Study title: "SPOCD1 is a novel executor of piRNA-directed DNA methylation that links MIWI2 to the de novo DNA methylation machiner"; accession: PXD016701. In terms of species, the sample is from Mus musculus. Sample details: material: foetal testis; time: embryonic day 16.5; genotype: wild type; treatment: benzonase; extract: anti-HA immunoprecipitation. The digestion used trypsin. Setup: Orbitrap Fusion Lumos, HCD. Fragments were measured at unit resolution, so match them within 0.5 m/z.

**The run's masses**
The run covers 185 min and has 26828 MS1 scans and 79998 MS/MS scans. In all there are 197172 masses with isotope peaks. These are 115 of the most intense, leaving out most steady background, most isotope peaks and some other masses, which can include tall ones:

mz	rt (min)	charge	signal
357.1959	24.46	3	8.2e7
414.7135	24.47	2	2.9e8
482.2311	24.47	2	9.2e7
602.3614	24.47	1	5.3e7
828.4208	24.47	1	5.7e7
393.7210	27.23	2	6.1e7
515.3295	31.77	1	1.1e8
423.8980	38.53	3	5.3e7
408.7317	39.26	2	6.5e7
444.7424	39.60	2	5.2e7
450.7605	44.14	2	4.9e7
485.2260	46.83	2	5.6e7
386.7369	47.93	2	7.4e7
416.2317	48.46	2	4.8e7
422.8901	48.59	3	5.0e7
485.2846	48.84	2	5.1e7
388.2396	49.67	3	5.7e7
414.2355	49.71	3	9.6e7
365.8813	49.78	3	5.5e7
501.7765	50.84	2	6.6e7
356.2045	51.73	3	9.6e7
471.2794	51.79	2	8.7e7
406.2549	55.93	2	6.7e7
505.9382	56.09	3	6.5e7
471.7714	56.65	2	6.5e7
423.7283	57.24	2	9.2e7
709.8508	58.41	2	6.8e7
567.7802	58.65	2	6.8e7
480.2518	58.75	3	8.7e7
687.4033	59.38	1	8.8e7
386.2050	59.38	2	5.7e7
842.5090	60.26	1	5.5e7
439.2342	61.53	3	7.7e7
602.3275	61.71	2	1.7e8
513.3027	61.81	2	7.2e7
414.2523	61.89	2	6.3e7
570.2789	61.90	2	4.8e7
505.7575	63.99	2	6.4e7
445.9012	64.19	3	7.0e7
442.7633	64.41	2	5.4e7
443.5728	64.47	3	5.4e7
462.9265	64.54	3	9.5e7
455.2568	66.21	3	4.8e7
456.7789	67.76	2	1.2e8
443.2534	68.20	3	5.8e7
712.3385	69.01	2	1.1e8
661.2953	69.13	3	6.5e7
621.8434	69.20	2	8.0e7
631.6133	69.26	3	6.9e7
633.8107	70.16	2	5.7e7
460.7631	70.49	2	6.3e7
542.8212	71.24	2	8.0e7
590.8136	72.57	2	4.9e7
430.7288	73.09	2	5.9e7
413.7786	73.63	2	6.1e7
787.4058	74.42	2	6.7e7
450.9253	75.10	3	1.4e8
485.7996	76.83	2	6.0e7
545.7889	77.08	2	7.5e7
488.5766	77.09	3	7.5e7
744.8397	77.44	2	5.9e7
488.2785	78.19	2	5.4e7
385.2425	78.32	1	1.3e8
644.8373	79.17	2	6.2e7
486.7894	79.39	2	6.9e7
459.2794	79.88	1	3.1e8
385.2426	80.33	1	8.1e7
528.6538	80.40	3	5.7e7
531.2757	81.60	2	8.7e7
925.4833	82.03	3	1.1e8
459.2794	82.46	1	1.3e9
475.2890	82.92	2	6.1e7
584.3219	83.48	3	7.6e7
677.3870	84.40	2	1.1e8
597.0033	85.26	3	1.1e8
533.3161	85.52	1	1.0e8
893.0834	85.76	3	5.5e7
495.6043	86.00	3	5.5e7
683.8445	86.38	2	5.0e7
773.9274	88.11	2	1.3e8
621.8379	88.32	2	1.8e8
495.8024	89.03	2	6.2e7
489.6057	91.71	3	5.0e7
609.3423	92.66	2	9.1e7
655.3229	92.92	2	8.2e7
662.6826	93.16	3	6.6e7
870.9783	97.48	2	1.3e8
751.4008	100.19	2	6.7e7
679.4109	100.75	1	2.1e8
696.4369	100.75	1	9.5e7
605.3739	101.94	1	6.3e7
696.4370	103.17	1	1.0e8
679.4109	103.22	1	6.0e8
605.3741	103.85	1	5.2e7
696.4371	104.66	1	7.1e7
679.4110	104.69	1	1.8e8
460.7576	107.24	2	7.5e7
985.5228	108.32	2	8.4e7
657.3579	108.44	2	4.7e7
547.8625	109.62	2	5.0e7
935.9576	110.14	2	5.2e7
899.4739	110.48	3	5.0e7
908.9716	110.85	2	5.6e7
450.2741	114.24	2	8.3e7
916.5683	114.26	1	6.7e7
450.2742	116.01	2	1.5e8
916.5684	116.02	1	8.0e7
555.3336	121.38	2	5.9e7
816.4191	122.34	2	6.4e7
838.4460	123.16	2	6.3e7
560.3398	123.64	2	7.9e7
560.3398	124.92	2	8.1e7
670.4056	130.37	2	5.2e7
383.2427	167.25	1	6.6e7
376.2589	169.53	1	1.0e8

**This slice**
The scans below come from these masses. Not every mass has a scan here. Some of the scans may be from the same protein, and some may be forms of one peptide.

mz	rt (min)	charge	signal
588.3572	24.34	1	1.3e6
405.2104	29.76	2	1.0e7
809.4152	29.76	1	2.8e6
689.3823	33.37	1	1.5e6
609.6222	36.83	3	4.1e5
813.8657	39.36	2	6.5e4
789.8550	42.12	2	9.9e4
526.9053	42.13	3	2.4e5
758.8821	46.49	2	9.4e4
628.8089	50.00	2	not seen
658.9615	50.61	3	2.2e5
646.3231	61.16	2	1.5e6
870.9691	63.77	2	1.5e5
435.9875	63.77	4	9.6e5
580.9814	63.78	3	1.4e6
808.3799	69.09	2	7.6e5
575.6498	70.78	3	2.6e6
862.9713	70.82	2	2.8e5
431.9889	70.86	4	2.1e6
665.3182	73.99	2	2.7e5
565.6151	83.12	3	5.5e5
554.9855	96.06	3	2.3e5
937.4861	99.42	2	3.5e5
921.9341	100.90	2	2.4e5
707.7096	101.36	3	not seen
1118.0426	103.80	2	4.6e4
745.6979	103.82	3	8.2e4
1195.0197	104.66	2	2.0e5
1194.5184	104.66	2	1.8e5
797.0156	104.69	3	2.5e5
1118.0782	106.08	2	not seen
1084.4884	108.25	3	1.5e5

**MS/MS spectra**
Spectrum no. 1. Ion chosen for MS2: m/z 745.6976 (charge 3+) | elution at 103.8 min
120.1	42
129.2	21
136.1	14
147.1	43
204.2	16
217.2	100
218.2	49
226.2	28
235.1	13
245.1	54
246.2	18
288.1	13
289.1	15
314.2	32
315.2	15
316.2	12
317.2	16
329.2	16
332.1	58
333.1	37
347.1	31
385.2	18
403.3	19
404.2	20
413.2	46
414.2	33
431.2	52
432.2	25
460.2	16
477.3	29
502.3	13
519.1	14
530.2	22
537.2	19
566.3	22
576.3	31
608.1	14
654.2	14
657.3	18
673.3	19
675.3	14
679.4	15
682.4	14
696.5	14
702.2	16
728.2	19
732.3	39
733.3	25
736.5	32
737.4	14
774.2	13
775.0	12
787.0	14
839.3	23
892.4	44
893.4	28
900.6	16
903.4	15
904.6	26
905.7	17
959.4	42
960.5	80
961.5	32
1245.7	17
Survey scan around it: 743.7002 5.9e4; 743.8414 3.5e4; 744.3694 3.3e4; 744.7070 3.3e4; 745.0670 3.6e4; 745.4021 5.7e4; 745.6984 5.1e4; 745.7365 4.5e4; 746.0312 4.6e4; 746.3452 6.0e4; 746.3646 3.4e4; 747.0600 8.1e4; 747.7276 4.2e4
Assignment: [+42.0106]-MDFTQPKPATALC[+57.0215]GVVSADGK
Probability: 0.99
From: Sister chromatid cohesion protein PDS5 homolog A (Pds5a, Q6A026)
Fragment assignments: imm F at 120.1; y1-H2O at 129.2; y1 at 147.1; y2 at 204.2; b2 at 289.1; y5-NH3 at 460.2; y5 at 477.3; b4-H2O at 519.1; b4 at 537.2; y6 at 576.3; y7-H2O at 657.3; y14^2 at 673.3; y7 at 675.3; y8 at 732.3; y9 at 892.4; y9 isotope at 893.4; y18^2 at 900.6; b18^2 or a8 at 959.4

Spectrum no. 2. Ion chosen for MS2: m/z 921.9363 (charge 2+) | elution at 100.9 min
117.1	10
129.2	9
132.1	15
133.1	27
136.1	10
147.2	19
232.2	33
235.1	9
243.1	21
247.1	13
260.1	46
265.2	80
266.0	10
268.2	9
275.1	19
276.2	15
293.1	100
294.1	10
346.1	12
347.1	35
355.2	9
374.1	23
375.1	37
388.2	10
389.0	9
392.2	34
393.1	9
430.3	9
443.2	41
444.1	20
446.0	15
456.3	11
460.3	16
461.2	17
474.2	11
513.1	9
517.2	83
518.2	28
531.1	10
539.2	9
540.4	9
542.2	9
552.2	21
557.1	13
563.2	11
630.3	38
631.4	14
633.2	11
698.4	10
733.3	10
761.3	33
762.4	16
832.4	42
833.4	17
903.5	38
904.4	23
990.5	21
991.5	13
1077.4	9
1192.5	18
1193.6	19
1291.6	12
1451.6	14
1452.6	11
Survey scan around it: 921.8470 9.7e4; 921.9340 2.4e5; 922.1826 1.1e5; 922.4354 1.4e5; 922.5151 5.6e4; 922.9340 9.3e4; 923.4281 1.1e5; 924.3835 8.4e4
Assignment: EYVC[+57.0215]VDSSAAMLGLAEK
Probability: 0.99
From: Ribosome assembly protein METTL17, mitochondrial (Mettl17, Q3U2U7)
Fragment assignments: imm Y at 136.1; y1 at 147.2; a2 at 265.2; b2-H2O at 275.1; b2 at 293.1; y3 at 347.1; b3-H2O at 374.1; b3 at 392.2; b3 isotope at 393.1; y4 at 460.3; y5 at 517.2; y5 isotope at 518.2; y11^2 at 539.2; b4 at 552.2; y6 at 630.3; y6 isotope at 631.4; b5-H2O at 633.2; y7 at 761.3; y7 isotope at 762.4; y8 at 832.4; y8 isotope at 833.4; y9 at 903.5; y9 isotope at 904.4; y10 at 990.5; y10 isotope at 991.5; y11 at 1077.4; y12 at 1192.5; y13 at 1291.6; y14 at 1451.6; y14 isotope at 1452.6

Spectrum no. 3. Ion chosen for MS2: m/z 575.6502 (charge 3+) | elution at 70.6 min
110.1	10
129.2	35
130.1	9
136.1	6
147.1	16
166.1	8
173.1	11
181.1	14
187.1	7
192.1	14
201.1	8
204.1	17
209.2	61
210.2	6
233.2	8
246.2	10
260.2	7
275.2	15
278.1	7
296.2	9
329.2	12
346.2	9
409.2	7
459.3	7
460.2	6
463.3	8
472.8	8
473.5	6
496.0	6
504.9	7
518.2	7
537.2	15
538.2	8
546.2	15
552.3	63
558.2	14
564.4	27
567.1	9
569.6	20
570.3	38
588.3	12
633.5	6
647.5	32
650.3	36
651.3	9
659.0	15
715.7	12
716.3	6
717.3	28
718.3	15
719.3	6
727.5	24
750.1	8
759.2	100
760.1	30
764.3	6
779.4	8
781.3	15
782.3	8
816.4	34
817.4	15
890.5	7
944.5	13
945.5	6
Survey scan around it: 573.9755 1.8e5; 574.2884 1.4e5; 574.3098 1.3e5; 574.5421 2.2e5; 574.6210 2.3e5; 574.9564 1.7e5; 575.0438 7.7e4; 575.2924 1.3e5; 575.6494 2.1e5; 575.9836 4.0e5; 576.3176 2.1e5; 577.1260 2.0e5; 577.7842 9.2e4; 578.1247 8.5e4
Assignment: AHSIQIMKVEEIAAGK
Probability: 0.99
From: Large ribosomal subunit protein eL20 (Rpl18a, P62717)
Fragment assignments: imm H at 110.1; y1 at 147.1; a2 at 181.1; y2-NH3 at 187.1; y2 at 204.1; b2 at 209.2; y3 at 275.2; b3-H2O at 278.1; b3 at 296.2; y4 at 346.2; b4 at 409.2; y5 at 459.3; y9^2 at 472.8; b9^2 at 504.9; b5 at 537.2; y15^3 at 552.3; y6 at 588.3; b6 at 650.3; b6 isotope at 651.3; y12^2 at 659.0; y13^2 at 715.7; y7 at 717.3; y7 isotope at 718.3; y14^2 at 759.2; b7-NH3 at 764.3; b7 at 781.3; b7 isotope at 782.3; y8 at 816.4; y8 isotope at 817.4; y9 at 944.5; y9 isotope at 945.5

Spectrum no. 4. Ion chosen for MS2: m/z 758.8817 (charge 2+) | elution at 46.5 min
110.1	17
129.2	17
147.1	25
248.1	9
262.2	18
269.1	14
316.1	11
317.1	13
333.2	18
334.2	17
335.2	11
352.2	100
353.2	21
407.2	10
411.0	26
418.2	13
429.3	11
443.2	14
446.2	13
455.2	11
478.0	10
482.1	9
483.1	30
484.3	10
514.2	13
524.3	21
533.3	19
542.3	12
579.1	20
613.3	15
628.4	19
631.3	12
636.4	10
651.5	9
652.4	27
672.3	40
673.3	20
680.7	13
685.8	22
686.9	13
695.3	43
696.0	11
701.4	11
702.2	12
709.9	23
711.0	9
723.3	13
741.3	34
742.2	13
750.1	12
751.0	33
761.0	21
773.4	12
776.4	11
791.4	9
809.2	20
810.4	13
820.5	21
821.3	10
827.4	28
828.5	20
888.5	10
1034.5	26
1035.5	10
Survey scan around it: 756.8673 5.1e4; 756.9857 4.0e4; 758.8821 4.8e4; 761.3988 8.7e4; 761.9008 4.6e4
Assignment: DVHMPKHPELADK
Probability: 0.99
From: Small ribosomal subunit protein eS10 (Rps10, P63325)
Fragment assignments: imm H at 110.1; y1 at 147.1; y2 at 262.2; y3-NH3 at 316.1; y3 at 333.2; b3 at 352.2; b3 isotope at 353.2; y4 at 446.2; a4 at 455.2; b4 at 483.1; b4 isotope at 484.3; y6 at 672.3; y6 isotope at 673.3; y12^2 at 701.4; parent-H2O^2 at 750.1; y7 at 809.2; y7 isotope at 810.4; b7-H2O at 827.4; y9 at 1034.5; y9 isotope at 1035.5

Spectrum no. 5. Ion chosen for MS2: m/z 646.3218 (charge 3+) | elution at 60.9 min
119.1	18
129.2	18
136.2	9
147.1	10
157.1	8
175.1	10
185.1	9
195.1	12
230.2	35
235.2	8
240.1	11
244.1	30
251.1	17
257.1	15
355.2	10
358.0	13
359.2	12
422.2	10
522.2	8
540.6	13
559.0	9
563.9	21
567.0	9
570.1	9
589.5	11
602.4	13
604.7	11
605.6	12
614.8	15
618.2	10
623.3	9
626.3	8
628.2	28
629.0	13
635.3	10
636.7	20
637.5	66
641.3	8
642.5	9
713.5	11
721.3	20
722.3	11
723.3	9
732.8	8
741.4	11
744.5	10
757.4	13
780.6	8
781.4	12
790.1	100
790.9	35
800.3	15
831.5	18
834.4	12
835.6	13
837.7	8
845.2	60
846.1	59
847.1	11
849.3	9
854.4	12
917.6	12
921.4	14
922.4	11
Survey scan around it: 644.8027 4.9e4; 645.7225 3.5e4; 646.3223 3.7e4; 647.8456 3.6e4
Assignment: TQQPTEC[+57.0215]FLTQTKEPK selected as M+1
Probability: 0.99
From: Protein CMSS1 (Cmss1, Q9CZT6)
Fragment assignments: y1 at 147.1; b2 at 230.2; y2 at 244.1; y3-H2O at 355.2; b3 at 358.0; y5 at 602.4; y10^2 at 626.3; y12^2 at 741.4; y13^2 at 790.1; y7 at 831.5; b7 at 845.2

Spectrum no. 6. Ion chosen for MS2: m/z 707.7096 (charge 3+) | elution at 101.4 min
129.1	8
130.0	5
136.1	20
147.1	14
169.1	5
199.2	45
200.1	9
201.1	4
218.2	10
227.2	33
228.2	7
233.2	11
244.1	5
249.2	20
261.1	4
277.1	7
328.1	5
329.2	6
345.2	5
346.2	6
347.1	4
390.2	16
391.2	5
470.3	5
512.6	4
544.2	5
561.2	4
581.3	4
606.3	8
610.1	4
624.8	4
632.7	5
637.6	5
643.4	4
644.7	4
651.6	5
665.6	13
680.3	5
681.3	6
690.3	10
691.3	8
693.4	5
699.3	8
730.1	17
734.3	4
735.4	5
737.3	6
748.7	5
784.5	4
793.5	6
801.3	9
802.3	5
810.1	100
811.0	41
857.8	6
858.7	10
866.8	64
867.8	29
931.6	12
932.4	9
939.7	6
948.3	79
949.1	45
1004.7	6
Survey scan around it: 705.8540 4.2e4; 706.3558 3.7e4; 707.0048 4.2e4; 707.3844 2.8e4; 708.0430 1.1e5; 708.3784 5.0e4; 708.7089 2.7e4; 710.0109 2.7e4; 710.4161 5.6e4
Assignment: ILYIC[+57.0215]ENQPLRDFIQAK
Probability: 0.99
From: Schlafen family member 9 (Slfn9, B1ARD6)
Fragment assignments: y1-H2O at 129.1; imm Y at 136.1; y1 at 147.1; a2 at 199.2; y2 at 218.2; b2 at 227.2; y3-NH3 at 329.2; y3 at 346.2; b3 at 390.2; b3 isotope at 391.2; y9^2 at 544.2; y5 at 606.3; y11^2 at 665.6; y12^2 at 730.1; y13^2 at 810.1; y14^2 at 866.8; y15^2 at 948.3; y16^2 at 1004.7

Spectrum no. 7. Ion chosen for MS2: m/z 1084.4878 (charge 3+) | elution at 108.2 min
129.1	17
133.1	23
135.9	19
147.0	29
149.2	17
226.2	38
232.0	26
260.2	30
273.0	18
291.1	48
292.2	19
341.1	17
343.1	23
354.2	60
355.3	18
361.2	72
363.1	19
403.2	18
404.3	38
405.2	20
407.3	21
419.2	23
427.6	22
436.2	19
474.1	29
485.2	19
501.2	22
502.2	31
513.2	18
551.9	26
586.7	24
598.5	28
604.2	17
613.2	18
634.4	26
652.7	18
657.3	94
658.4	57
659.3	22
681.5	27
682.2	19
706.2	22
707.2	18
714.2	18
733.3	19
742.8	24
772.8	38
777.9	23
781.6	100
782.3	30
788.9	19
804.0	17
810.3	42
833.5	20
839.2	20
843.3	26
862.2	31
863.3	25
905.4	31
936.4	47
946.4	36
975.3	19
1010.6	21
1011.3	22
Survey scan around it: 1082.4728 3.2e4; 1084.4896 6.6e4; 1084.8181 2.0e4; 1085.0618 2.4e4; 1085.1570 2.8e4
Assignment: C[+57.0215]VTYTGQYQSDC[+57.0215]LLPQQFDC[+57.0215]EPGVLGSK selected as M+1
Probability: 0.90
From: Tripartite motif-containing protein 26 (Trim26, Q99PN3)
Fragment assignments: y1-H2O at 129.1; a1 at 133.1; imm Y at 135.9; y1 at 147.0; a2 at 232.0; b2 at 260.2; y3 at 291.1; b3 at 361.2; y4 at 404.3; y7 at 657.3; b6 at 682.2; y14^2 at 781.6; b7 at 810.3; y9 at 946.4

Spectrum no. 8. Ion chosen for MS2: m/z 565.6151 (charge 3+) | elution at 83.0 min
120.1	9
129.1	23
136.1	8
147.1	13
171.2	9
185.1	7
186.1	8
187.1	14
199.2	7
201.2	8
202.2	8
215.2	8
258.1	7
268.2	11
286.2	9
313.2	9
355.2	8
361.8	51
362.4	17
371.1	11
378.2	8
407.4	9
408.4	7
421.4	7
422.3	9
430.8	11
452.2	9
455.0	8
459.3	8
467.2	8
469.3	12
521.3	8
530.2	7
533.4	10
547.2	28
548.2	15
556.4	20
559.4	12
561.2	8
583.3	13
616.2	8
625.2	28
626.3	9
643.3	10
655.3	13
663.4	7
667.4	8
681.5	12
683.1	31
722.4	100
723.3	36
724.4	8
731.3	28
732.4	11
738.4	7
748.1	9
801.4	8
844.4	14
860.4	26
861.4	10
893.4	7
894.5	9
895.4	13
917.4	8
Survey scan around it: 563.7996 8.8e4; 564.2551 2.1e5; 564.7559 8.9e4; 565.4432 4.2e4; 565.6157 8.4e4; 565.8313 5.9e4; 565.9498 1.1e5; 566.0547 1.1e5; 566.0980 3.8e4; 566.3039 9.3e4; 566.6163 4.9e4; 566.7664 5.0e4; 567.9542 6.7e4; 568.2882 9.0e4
Assignment: GGSESGKPC[+57.0215]IPGVFFR
Probability: 0.90
From: Ribosome assembly protein METTL17, mitochondrial (Mettl17, Q3U2U7)
Fragment assignments: imm F at 120.1; b4-H2O or y5^2 at 313.2; y6^2 at 361.8; b9^2 at 430.8; y3-NH3 at 452.2; y3 at 469.3; y5 at 625.2; y5 isotope at 626.3; y12^2 at 683.1; y6 at 722.4; y6 isotope at 723.3; y13-H2O^2 at 738.4; b9 at 860.4; b9 isotope at 861.4

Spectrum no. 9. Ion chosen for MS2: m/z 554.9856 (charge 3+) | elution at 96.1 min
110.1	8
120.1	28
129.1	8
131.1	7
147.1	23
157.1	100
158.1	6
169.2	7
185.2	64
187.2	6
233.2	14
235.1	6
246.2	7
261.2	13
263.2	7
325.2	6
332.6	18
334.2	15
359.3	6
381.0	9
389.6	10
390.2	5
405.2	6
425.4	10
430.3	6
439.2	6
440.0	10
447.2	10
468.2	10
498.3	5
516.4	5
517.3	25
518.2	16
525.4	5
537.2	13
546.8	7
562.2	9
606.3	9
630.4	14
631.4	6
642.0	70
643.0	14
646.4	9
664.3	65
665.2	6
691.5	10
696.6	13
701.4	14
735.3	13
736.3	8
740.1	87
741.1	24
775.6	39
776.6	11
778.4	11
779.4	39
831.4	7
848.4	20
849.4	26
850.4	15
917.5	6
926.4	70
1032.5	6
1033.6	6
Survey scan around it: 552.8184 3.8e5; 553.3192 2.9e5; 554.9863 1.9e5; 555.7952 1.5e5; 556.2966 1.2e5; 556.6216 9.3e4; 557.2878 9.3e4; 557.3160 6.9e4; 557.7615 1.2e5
Assignment: IAPVHIDSEAISALVK
Probability: 0.99
From: Sister chromatid cohesion protein PDS5 homolog A (Pds5a, Q6A026)
Fragment assignments: imm H at 110.1; y1-H2O at 129.1; y1 at 147.1; a2 at 157.1; b2 at 185.2; y2 at 246.2; y3 at 359.3; y4 at 430.3; y5 at 517.3; y6 at 630.4; b6 at 631.4; y12^2 at 642.0; y13^2 at 691.5; y7 at 701.4; y14^2 at 740.1; y15^2 at 775.6; y9 at 917.5; y10 at 1032.5; b10 at 1033.6

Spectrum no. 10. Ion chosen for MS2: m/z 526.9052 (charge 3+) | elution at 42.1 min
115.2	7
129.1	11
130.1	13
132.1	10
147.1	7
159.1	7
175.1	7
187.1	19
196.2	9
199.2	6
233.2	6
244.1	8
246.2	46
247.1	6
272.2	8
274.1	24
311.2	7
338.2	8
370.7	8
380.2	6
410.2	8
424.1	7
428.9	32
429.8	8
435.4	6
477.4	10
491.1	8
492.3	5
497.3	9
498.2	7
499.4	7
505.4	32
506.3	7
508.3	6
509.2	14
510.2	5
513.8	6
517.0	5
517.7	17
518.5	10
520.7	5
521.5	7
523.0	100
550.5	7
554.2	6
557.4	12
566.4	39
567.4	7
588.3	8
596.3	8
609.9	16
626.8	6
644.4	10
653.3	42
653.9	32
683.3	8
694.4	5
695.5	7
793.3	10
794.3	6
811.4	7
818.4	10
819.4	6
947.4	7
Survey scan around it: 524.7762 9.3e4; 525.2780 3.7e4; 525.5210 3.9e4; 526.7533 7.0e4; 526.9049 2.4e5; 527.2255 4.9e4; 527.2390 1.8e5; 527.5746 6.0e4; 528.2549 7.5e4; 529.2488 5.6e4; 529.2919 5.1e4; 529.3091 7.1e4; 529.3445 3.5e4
Assignment: SWSSSPEDDSTKPR
Probability: 0.99
From: Schlafen family member 9 (Slfn9, B1ARD6)
Fragment assignments: imm W at 159.1; y1 at 175.1; a2 at 246.2; y2 at 272.2; b2 at 274.1; y9^2 at 523.0; y10-H2O^2 at 557.4; y10^2 at 566.4; y5 at 588.3; y11^2 at 609.9; y12-H2O^2 at 644.4; y12^2 at 653.3; y7 at 818.4; y7 isotope at 819.4; y8 at 947.4

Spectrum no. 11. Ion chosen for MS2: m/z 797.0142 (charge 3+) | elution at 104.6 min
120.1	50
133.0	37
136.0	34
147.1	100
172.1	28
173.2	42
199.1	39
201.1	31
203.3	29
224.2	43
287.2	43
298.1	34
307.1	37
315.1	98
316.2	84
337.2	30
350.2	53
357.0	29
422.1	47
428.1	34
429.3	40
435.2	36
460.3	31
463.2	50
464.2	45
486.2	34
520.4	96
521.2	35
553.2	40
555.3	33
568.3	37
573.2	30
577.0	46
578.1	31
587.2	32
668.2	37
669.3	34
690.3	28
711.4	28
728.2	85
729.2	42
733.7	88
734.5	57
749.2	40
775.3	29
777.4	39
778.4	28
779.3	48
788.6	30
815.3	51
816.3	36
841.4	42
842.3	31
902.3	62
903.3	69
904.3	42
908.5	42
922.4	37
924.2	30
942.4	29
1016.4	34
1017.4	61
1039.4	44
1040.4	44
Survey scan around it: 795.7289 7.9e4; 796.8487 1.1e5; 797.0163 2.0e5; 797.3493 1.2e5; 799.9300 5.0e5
Assignment: SEQDLEGYPGC[+57.0215]LPTIC[+57.0215]NFC[+57.0215]K selected as M+1
Probability: 0.99
From: Nanos homolog 2 (Nanos2, P60322)
Fragment assignments: imm F at 120.1; imm Y at 136.0; y1 at 147.1; y2 at 307.1; b4 at 460.3; y4 at 568.3; b5 at 573.2; y5-NH3 at 711.4; y5 at 728.2; y5 isotope at 729.2; y12^2 at 733.7; y13^2 at 815.3; y6 at 841.4; y15^2 at 908.5; b8 at 922.4; y7-H2O at 924.2; y7 at 942.4; y8 at 1039.4

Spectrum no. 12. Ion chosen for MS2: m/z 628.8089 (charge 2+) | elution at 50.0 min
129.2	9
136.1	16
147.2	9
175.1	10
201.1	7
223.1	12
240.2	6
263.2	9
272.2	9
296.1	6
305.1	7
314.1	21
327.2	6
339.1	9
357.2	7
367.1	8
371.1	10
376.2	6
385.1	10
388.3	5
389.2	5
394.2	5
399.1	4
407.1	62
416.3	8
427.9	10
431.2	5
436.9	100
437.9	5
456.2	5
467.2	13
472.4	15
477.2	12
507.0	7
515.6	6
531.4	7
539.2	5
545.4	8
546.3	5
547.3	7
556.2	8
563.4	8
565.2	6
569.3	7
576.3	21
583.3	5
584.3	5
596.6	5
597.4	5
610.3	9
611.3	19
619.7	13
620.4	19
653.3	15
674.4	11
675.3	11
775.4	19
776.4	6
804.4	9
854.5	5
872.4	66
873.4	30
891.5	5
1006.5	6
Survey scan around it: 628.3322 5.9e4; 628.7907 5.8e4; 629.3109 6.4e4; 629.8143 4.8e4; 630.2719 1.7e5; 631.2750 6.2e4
Assignment: [-17.0265]-QDSAPTEEKLR
Probability: 0.99
From: Ribosome assembly protein METTL17, mitochondrial (Mettl17, Q3U2U7)
Fragment assignments: y1 at 175.1; b3-H2O at 296.1; b3 at 314.1; a4 at 357.2; b4-H2O at 367.1; b4 at 385.1; y6^2 at 388.3; y3 at 416.3; y7-H2O^2 at 427.9; y7^2 at 436.9; y8^2 at 472.4; y4 at 545.4; b6-H2O at 565.2; b6 at 583.3; parent-H2O^2 at 619.7; y5 at 674.4; y6 at 775.4; y6 isotope at 776.4; y7-H2O at 854.5; y7 at 872.4; y7 isotope at 873.4

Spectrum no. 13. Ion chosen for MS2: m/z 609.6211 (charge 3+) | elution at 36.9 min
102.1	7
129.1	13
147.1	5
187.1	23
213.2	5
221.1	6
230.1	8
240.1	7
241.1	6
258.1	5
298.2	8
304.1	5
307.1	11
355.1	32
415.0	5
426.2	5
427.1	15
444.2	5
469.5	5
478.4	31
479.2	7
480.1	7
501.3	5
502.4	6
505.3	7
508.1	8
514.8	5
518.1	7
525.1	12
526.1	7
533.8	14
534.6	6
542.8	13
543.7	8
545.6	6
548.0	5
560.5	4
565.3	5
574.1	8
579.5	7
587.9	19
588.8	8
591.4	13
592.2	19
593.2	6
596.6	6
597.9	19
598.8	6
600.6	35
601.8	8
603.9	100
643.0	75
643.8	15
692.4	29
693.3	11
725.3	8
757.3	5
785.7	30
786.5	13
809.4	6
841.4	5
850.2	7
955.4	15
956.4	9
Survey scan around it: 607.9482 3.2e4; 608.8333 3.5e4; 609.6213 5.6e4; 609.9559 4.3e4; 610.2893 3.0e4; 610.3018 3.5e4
Assignment: QEGEVAEEPNSRPQEK
Probability: 0.99
From: Nanos homolog 2 (Nanos2, P60322)
Fragment assignments: y1-H2O at 129.1; y1 at 147.1; a2 at 230.1; b2-H2O at 240.1; b4-H2O at 426.2; b4-NH3 at 427.1; b4 at 444.2; y8^2 at 478.4; y4 at 501.3; parent-H2O^3 at 603.9; y11^2 at 643.0; y12^2 at 692.4; b7-H2O at 725.3; y14^2 at 785.7; y15^2 at 850.2; y8 at 955.4; y8 isotope at 956.4

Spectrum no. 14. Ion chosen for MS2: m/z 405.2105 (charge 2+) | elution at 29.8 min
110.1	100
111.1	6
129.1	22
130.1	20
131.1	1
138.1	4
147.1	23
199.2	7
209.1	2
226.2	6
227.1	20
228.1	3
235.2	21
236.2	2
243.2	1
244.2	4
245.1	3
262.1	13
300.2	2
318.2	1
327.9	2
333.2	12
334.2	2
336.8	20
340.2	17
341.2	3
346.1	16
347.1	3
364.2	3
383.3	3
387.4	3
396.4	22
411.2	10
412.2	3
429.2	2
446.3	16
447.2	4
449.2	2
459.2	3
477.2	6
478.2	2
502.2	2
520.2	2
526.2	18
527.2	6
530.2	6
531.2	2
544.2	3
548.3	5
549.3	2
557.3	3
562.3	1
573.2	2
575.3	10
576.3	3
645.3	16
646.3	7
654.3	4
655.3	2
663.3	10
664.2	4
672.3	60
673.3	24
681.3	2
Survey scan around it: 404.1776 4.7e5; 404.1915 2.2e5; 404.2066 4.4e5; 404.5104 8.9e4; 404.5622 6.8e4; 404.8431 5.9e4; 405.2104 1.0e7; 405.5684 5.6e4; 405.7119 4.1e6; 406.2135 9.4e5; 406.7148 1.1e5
Compared with scan 4, this peptide measures about 707.34 Da lighter. The peaks in common include that scan's y1, y2, y3, y4 and y6.
Assignment: HPELADK
Probability: 0.99
From: Small ribosomal subunit protein eS10 (Rps10, P63325)
Fragment assignments: y1-H2O at 129.1; y1 at 147.1; b2 at 235.2; y2-H2O at 244.2; y2 at 262.1; y3 at 333.2; y6^2 at 336.8; b3-H2O at 346.1; b3 at 364.2; parent-H2O^2 at 396.4; y4-NH3 at 429.2; y4 at 446.3; y4 isotope at 447.2; a4 at 449.2; b4-H2O at 459.2; b4 at 477.2; b4 isotope at 478.2; b5-H2O at 530.2; b5-H2O isotope at 531.2; b5 at 548.3; b5 isotope at 549.3; y5-H2O at 557.3; y5 at 575.3; y5 isotope at 576.3; b6-H2O at 645.3; b6-H2O isotope at 646.3; y6-H2O at 654.3; b6 at 663.3; b6 isotope at 664.2; y6 at 672.3; y6 isotope at 673.3

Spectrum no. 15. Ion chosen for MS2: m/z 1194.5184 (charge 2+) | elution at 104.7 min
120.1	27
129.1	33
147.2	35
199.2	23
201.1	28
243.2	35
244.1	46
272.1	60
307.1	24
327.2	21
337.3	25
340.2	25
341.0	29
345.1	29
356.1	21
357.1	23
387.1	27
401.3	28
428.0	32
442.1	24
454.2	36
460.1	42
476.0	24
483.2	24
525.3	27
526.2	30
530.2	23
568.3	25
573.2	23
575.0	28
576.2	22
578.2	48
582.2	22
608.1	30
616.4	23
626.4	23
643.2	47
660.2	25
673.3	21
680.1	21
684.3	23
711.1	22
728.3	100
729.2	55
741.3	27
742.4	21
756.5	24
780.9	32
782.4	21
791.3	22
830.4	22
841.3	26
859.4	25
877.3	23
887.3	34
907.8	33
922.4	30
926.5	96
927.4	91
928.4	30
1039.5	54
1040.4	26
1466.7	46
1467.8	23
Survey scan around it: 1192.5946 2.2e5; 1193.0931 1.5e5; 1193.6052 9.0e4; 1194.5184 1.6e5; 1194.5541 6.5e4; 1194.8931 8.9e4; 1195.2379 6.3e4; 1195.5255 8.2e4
Assignment: SEQDLEGYPGC[+57.0215]LPTIC[+57.0215]NFC[+57.0215]K
Probability: 0.99
From: Nanos homolog 2 (Nanos2, P60322)
Fragment assignments: imm F at 120.1; y1-H2O at 129.1; y1 at 147.2; b2-H2O at 199.2; y2 at 307.1; b3-H2O at 327.2; b3 at 345.1; b4-H2O at 442.1; y3 at 454.2; b4 at 460.1; y4 at 568.3; b5 at 573.2; b6-H2O at 684.3; y5 at 728.3; y5 isotope at 729.2; b7-H2O at 741.3; y6 at 841.3; b8 at 922.4; y8 at 1039.5; y8 isotope at 1040.4; y12 at 1466.7; y12 isotope at 1467.8

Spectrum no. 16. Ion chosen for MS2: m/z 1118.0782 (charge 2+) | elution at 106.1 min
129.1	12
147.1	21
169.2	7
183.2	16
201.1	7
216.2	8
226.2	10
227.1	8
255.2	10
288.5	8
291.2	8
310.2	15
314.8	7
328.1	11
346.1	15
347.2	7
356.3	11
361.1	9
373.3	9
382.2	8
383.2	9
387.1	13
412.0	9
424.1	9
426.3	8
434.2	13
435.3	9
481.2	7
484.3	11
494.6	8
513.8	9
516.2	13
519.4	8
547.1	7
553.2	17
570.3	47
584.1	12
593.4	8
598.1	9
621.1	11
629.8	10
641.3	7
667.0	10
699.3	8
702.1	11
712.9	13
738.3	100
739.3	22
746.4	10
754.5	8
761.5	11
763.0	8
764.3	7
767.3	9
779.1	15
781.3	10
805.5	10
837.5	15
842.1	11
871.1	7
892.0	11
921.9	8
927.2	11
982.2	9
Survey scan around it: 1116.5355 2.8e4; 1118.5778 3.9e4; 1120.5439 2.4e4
Assignment: GC[+57.0215]QLGPVSVTITNAVPAPYYK
Probability: 0.90
From: TRPM8 channel-associated factor 2 (Tcaf2, Q921K8)
Fragment assignments: y1-H2O at 129.1; y1 at 147.1; y2 at 310.2; b3-H2O at 328.1; b3 at 346.1; b5 at 516.2; y4 at 570.3; y5 at 641.3; y6 at 738.3; y6 isotope at 739.3; b8-H2O at 781.3; y7 at 837.5

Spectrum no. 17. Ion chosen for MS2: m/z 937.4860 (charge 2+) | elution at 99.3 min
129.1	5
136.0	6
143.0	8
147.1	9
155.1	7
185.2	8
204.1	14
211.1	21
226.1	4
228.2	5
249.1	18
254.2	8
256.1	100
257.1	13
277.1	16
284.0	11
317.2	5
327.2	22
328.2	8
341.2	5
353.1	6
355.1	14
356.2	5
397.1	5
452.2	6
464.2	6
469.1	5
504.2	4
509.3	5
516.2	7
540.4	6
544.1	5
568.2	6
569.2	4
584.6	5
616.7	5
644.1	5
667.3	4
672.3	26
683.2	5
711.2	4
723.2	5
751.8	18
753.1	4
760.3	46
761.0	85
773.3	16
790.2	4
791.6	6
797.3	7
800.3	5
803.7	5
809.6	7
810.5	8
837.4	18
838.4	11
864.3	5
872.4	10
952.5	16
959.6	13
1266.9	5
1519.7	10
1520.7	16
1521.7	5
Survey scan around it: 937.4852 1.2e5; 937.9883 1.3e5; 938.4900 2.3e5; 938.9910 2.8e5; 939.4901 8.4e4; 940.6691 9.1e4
Assignment: AALVPGVSQVDNGSDFLGK
Probability: 0.99
From: Ribosome assembly protein METTL17, mitochondrial (Mettl17, Q3U2U7)
Fragment assignments: y1-H2O at 129.1; b2 at 143.0; y1 at 147.1; y2 at 204.1; a3 at 228.2; b3 at 256.1; y3 at 317.2; a4 at 327.2; b4 at 355.1; b4 isotope at 356.2; b5 at 452.2; y4 at 464.2; b6 at 509.3; y13^2 at 683.2; y15-H2O^2 or y15-NH3^2 at 751.8; y15^2 at 760.3; y8 at 837.4; y8 isotope at 838.4; y9 at 952.5; y15 at 1519.7

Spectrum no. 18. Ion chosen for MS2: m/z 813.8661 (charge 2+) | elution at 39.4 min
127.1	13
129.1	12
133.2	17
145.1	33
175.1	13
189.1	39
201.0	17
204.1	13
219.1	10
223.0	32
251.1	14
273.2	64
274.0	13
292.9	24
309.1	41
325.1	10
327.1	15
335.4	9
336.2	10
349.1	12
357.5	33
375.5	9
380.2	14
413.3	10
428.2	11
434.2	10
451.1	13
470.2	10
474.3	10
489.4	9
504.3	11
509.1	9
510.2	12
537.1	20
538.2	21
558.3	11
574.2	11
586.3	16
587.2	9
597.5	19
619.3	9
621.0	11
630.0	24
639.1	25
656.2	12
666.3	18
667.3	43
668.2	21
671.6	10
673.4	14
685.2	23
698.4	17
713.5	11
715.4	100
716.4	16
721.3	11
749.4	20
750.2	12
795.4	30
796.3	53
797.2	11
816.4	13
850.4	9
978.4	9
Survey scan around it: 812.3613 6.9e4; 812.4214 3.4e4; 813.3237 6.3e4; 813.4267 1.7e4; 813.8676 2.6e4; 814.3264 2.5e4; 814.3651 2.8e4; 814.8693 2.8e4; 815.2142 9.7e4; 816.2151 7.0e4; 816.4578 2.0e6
Assignment: SYEAAKAEQNTTEAN
Probability: 0.90
From: Zinc finger and BTB domain-containing protein 43 (Zbtb43, Q9DAI4)
Fragment assignments: y1 at 133.2; y2 at 204.1; a2 at 223.0; b2 at 251.1; b3 at 380.2; y4 at 434.2; b4 at 451.1; b5-H2O at 504.3; b7 at 721.3; b8 at 850.4; b9 at 978.4

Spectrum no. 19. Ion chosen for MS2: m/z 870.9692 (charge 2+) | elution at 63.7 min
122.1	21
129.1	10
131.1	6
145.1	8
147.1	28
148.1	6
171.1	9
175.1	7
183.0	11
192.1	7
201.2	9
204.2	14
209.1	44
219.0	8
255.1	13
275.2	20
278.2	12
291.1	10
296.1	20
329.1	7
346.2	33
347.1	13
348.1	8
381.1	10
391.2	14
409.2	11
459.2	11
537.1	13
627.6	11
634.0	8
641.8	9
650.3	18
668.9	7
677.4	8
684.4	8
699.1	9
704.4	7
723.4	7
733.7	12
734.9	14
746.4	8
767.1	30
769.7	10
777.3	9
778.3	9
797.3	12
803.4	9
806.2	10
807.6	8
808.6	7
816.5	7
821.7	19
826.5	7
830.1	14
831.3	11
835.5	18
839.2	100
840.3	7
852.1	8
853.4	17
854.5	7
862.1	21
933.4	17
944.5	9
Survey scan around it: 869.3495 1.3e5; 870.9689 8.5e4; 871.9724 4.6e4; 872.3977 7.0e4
Relative to scan 3, this peptide measures about 16.00 Da heavier. The peaks in common include scan 3's b6, y1, y2, y3, y4, y5, y8 and y9. Moved by the same mass, divided by the ion's charge: scan 3's b7 to 797.3, y13^2 to 723.4, y14^2 to 767.1.
Assignment: AHSIQIM[+15.9949]KVEEIAAGK
Probability: 0.99
From: Large ribosomal subunit protein eL20 (Rpl18a, P62717)
Fragment assignments: y1-H2O at 129.1; y1 at 147.1; b2-NH3 at 192.1; y2 at 204.2; b2 at 209.1; y3 at 275.2; b3-H2O at 278.2; b3 at 296.1; y4-NH3 at 329.1; y4 at 346.2; b4-H2O at 391.2; b4 at 409.2; y5 at 459.2; b5 at 537.1; b6 at 650.3; y13^2 at 723.4; y14^2 at 767.1; b7 at 797.3; y8 at 816.5; y15-H2O^2 at 826.5; y15^2 at 835.5; parent-H2O^2 at 862.1; y9 at 944.5

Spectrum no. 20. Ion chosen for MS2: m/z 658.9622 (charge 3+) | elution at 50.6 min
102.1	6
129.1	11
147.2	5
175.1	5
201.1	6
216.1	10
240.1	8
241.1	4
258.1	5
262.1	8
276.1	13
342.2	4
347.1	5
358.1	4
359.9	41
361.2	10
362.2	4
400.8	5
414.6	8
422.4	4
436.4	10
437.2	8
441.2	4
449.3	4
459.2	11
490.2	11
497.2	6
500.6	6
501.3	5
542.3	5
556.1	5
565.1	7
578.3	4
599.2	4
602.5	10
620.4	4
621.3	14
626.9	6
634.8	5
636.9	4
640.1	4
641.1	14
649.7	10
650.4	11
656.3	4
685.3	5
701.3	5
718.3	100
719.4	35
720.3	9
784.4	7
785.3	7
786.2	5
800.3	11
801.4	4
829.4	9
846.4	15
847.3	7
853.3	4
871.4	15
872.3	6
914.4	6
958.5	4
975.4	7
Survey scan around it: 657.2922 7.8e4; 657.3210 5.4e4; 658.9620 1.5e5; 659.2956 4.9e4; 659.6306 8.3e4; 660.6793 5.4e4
Assignment: SQKDPEDAEEQPMEVSR
Probability: 0.99
From: Condensin-2 complex subunit H2 (Ncaph2, Q8BSP2)
Fragment assignments: y1 at 175.1; b2 at 216.1; y2 at 262.1; y6^2 at 359.9; y3 at 361.2; b8^2 at 436.4; b4-H2O at 441.2; b4 at 459.2; y4 at 490.2; y5 at 621.3; b6 at 685.3; y6 at 718.3; y6 isotope at 719.4; b7 at 800.3; b7 isotope at 801.4; y7-NH3 at 829.4; y7 at 846.4; y7 isotope at 847.3; b8 at 871.4; b8 isotope at 872.3; y8 at 975.4

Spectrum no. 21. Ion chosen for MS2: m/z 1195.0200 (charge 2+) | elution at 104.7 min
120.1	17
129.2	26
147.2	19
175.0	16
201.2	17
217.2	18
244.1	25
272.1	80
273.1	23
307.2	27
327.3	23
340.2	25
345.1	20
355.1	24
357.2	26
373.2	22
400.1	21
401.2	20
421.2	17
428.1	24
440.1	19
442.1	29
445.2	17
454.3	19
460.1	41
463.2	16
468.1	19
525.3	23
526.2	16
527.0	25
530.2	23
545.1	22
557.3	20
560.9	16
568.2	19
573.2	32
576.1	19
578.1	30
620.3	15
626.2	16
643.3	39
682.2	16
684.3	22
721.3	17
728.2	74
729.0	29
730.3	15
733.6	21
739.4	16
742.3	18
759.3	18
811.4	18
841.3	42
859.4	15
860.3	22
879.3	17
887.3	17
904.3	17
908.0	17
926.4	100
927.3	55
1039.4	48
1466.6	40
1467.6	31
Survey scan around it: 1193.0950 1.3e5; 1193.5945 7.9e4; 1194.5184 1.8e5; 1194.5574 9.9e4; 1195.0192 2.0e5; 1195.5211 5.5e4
Assignment: SEQDLEGYPGC[+57.0215]LPTIC[+57.0215]NFC[+57.0215]K selected as M+1
Probability: 0.99
From: Nanos homolog 2 (Nanos2, P60322)
Fragment assignments: imm F at 120.1; y2 at 307.2; b3 at 345.1; b4-H2O at 442.1; y3 at 454.3; b4 at 460.1; a5 at 545.1; y4 at 568.2; b5 at 573.2; b6-H2O at 684.3; y5 at 728.2; y5 isotope at 729.0; b7-NH3 at 742.3; b7 at 759.3; y6 at 841.3; b8-H2O at 904.3; y8 at 1039.4; y12 at 1466.6; y12 isotope at 1467.6

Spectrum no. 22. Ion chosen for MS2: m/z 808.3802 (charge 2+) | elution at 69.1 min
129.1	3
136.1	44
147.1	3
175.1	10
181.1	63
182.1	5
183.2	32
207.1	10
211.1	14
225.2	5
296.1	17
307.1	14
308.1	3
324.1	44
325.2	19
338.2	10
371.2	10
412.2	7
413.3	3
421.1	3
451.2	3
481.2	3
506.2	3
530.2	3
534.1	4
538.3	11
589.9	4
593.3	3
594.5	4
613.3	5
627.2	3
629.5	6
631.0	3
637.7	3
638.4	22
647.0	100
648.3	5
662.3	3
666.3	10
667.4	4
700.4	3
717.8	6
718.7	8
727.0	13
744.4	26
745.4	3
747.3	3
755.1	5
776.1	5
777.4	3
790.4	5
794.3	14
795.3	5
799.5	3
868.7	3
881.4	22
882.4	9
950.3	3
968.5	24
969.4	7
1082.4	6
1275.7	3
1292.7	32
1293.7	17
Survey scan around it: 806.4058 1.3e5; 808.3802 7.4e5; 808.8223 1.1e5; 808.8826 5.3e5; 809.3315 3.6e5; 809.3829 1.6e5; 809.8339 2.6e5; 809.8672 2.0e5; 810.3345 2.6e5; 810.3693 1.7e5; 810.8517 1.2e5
Assignment: YC[+57.0215]PLNSSQQSLYR
Probability: 0.99
From: Nanos homolog 2 (Nanos2, P60322)
Fragment assignments: y1 at 175.1; a2 at 296.1; b2-NH3 at 307.1; b2 at 324.1; y2 at 338.2; b3 at 421.1; y3 at 451.2; a4 at 506.2; b4 at 534.1; y4 at 538.3; y11^2 at 647.0; b5 at 648.3; y5 at 666.3; y5 isotope at 667.4; y12^2 at 727.0; y6-NH3 at 777.4; y6 or a7 at 794.3; parent-H2O^2 at 799.5; y7 at 881.4; y7 isotope at 882.4; b8 at 950.3; y8 at 968.5; y8 isotope at 969.4; y9 at 1082.4; y11-NH3 at 1275.7; y11 at 1292.7; y11 isotope at 1293.7

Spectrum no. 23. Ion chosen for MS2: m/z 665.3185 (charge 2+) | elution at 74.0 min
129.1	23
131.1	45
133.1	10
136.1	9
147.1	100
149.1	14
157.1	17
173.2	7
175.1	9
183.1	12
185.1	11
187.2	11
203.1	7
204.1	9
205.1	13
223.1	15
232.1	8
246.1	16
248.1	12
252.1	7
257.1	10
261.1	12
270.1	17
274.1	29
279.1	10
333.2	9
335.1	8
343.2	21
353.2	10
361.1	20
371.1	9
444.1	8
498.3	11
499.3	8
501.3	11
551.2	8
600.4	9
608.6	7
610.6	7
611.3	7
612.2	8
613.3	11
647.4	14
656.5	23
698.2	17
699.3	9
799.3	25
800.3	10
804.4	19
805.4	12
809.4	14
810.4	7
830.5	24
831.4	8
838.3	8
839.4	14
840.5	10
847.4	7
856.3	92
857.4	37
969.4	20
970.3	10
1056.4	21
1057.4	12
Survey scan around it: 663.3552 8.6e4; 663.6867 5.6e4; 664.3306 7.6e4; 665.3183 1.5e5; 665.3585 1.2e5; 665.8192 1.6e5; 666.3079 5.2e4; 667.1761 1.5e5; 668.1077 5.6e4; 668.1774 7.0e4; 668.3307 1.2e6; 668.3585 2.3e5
Assignment: IC[+57.0215]SLGTSLYC[+57.0215]R
Probability: 0.99
From: Schlafen family member 9 (Slfn9, B1ARD6)
Fragment assignments: imm Y at 136.1; y1-H2O at 157.1; y1 at 175.1; a2 at 246.1; b2 at 274.1; a3 at 333.2; y2 at 335.1; b3-H2O at 343.2; b3 at 361.1; y3 at 498.3; y10^2 at 608.6; y4 at 611.3; parent-H2O^2 at 656.5; y5 at 698.2; y5 isotope at 699.3; y6 at 799.3; y6 isotope at 800.3; a8 at 804.4; y7-H2O at 838.3; y7 at 856.3; y7 isotope at 857.4; y8 at 969.4; y8 isotope at 970.3; y9 at 1056.4; y9 isotope at 1057.4

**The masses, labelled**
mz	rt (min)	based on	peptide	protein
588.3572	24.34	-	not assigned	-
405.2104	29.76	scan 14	HPELADK	Rps10
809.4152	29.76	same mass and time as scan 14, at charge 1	HPELADK	Rps10
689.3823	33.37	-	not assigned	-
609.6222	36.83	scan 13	QEGEVAEEPNSRPQEK	Nanos2
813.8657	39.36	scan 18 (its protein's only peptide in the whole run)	SYEAAKAEQNTTEAN	Zbtb43 (rests on one peptide)
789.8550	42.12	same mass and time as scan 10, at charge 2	SWSSSPEDDSTKPR	Slfn9
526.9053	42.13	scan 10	SWSSSPEDDSTKPR	Slfn9
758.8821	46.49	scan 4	DVHMPKHPELADK	Rps10
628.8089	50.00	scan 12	[-17.0265]-QDSAPTEEKLR	Mettl17
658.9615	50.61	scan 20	SQKDPEDAEEQPMEVSR	Ncaph2
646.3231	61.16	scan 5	TQQPTEC[+57.0215]FLTQTKEPK selected as M+1	Cmss1
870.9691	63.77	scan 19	AHSIQIM[+15.9949]KVEEIAAGK	Rpl18a
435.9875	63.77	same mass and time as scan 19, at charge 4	AHSIQIM[+15.9949]KVEEIAAGK	Rpl18a
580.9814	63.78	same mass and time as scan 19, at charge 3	AHSIQIM[+15.9949]KVEEIAAGK	Rpl18a
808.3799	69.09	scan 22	YC[+57.0215]PLNSSQQSLYR	Nanos2
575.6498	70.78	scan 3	AHSIQIMKVEEIAAGK	Rpl18a
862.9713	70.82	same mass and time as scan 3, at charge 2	AHSIQIMKVEEIAAGK	Rpl18a
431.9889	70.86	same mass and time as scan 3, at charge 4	AHSIQIMKVEEIAAGK	Rpl18a
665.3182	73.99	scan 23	IC[+57.0215]SLGTSLYC[+57.0215]R	Slfn9
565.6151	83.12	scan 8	GGSESGKPC[+57.0215]IPGVFFR	Mettl17
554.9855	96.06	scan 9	IAPVHIDSEAISALVK	Pds5a
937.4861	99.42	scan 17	AALVPGVSQVDNGSDFLGK	Mettl17
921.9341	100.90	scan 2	EYVC[+57.0215]VDSSAAMLGLAEK	Mettl17
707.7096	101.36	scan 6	ILYIC[+57.0215]ENQPLRDFIQAK	Slfn9
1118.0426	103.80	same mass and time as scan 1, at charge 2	[+42.0106]-MDFTQPKPATALC[+57.0215]GVVSADGK	Pds5a
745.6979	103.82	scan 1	[+42.0106]-MDFTQPKPATALC[+57.0215]GVVSADGK	Pds5a
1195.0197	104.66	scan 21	SEQDLEGYPGC[+57.0215]LPTIC[+57.0215]NFC[+57.0215]K selected as M+1	Nanos2
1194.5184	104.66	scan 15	SEQDLEGYPGC[+57.0215]LPTIC[+57.0215]NFC[+57.0215]K	Nanos2
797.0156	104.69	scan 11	SEQDLEGYPGC[+57.0215]LPTIC[+57.0215]NFC[+57.0215]K selected as M+1	Nanos2
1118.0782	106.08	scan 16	GC[+57.0215]QLGPVSVTITNAVPAPYYK	Tcaf2
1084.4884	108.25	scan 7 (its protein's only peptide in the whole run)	C[+57.0215]VTYTGQYQSDC[+57.0215]LLPQQFDC[+57.0215]EPGVLGSK selected as M+1	Trim26 (rests on one peptide)

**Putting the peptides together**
- Scans 1 and 9: 2 peptides of Sister chromatid cohesion protein PDS5 homolog A (Pds5a, Q6A026). These scans cover residues 1-21 and 617-632 of its 1332 residues.
- Scans 2, 8, 12 and 17: 4 peptides of Ribosome assembly protein METTL17, mitochondrial (Mettl17, Q3U2U7). These scans cover residues 29-47, 122-132, 214-230 and 234-249 of its 461 residues.
- Scans 4 and 14: 2 peptides of Small ribosomal subunit protein eS10 (Rps10, P63325). These scans cover residues 26-38 of its 165 residues.
- Scans 6, 10 and 23: 3 peptides of Schlafen family member 9 (Slfn9, B1ARD6). These scans cover residues 110-134 and 627-643 of its 910 residues.
- Scans 11, 13, 15, 21 and 22: 3 peptides of Nanos homolog 2 (Nanos2, P60322). These scans cover residues 30-65 and 111-123 of its 136 residues.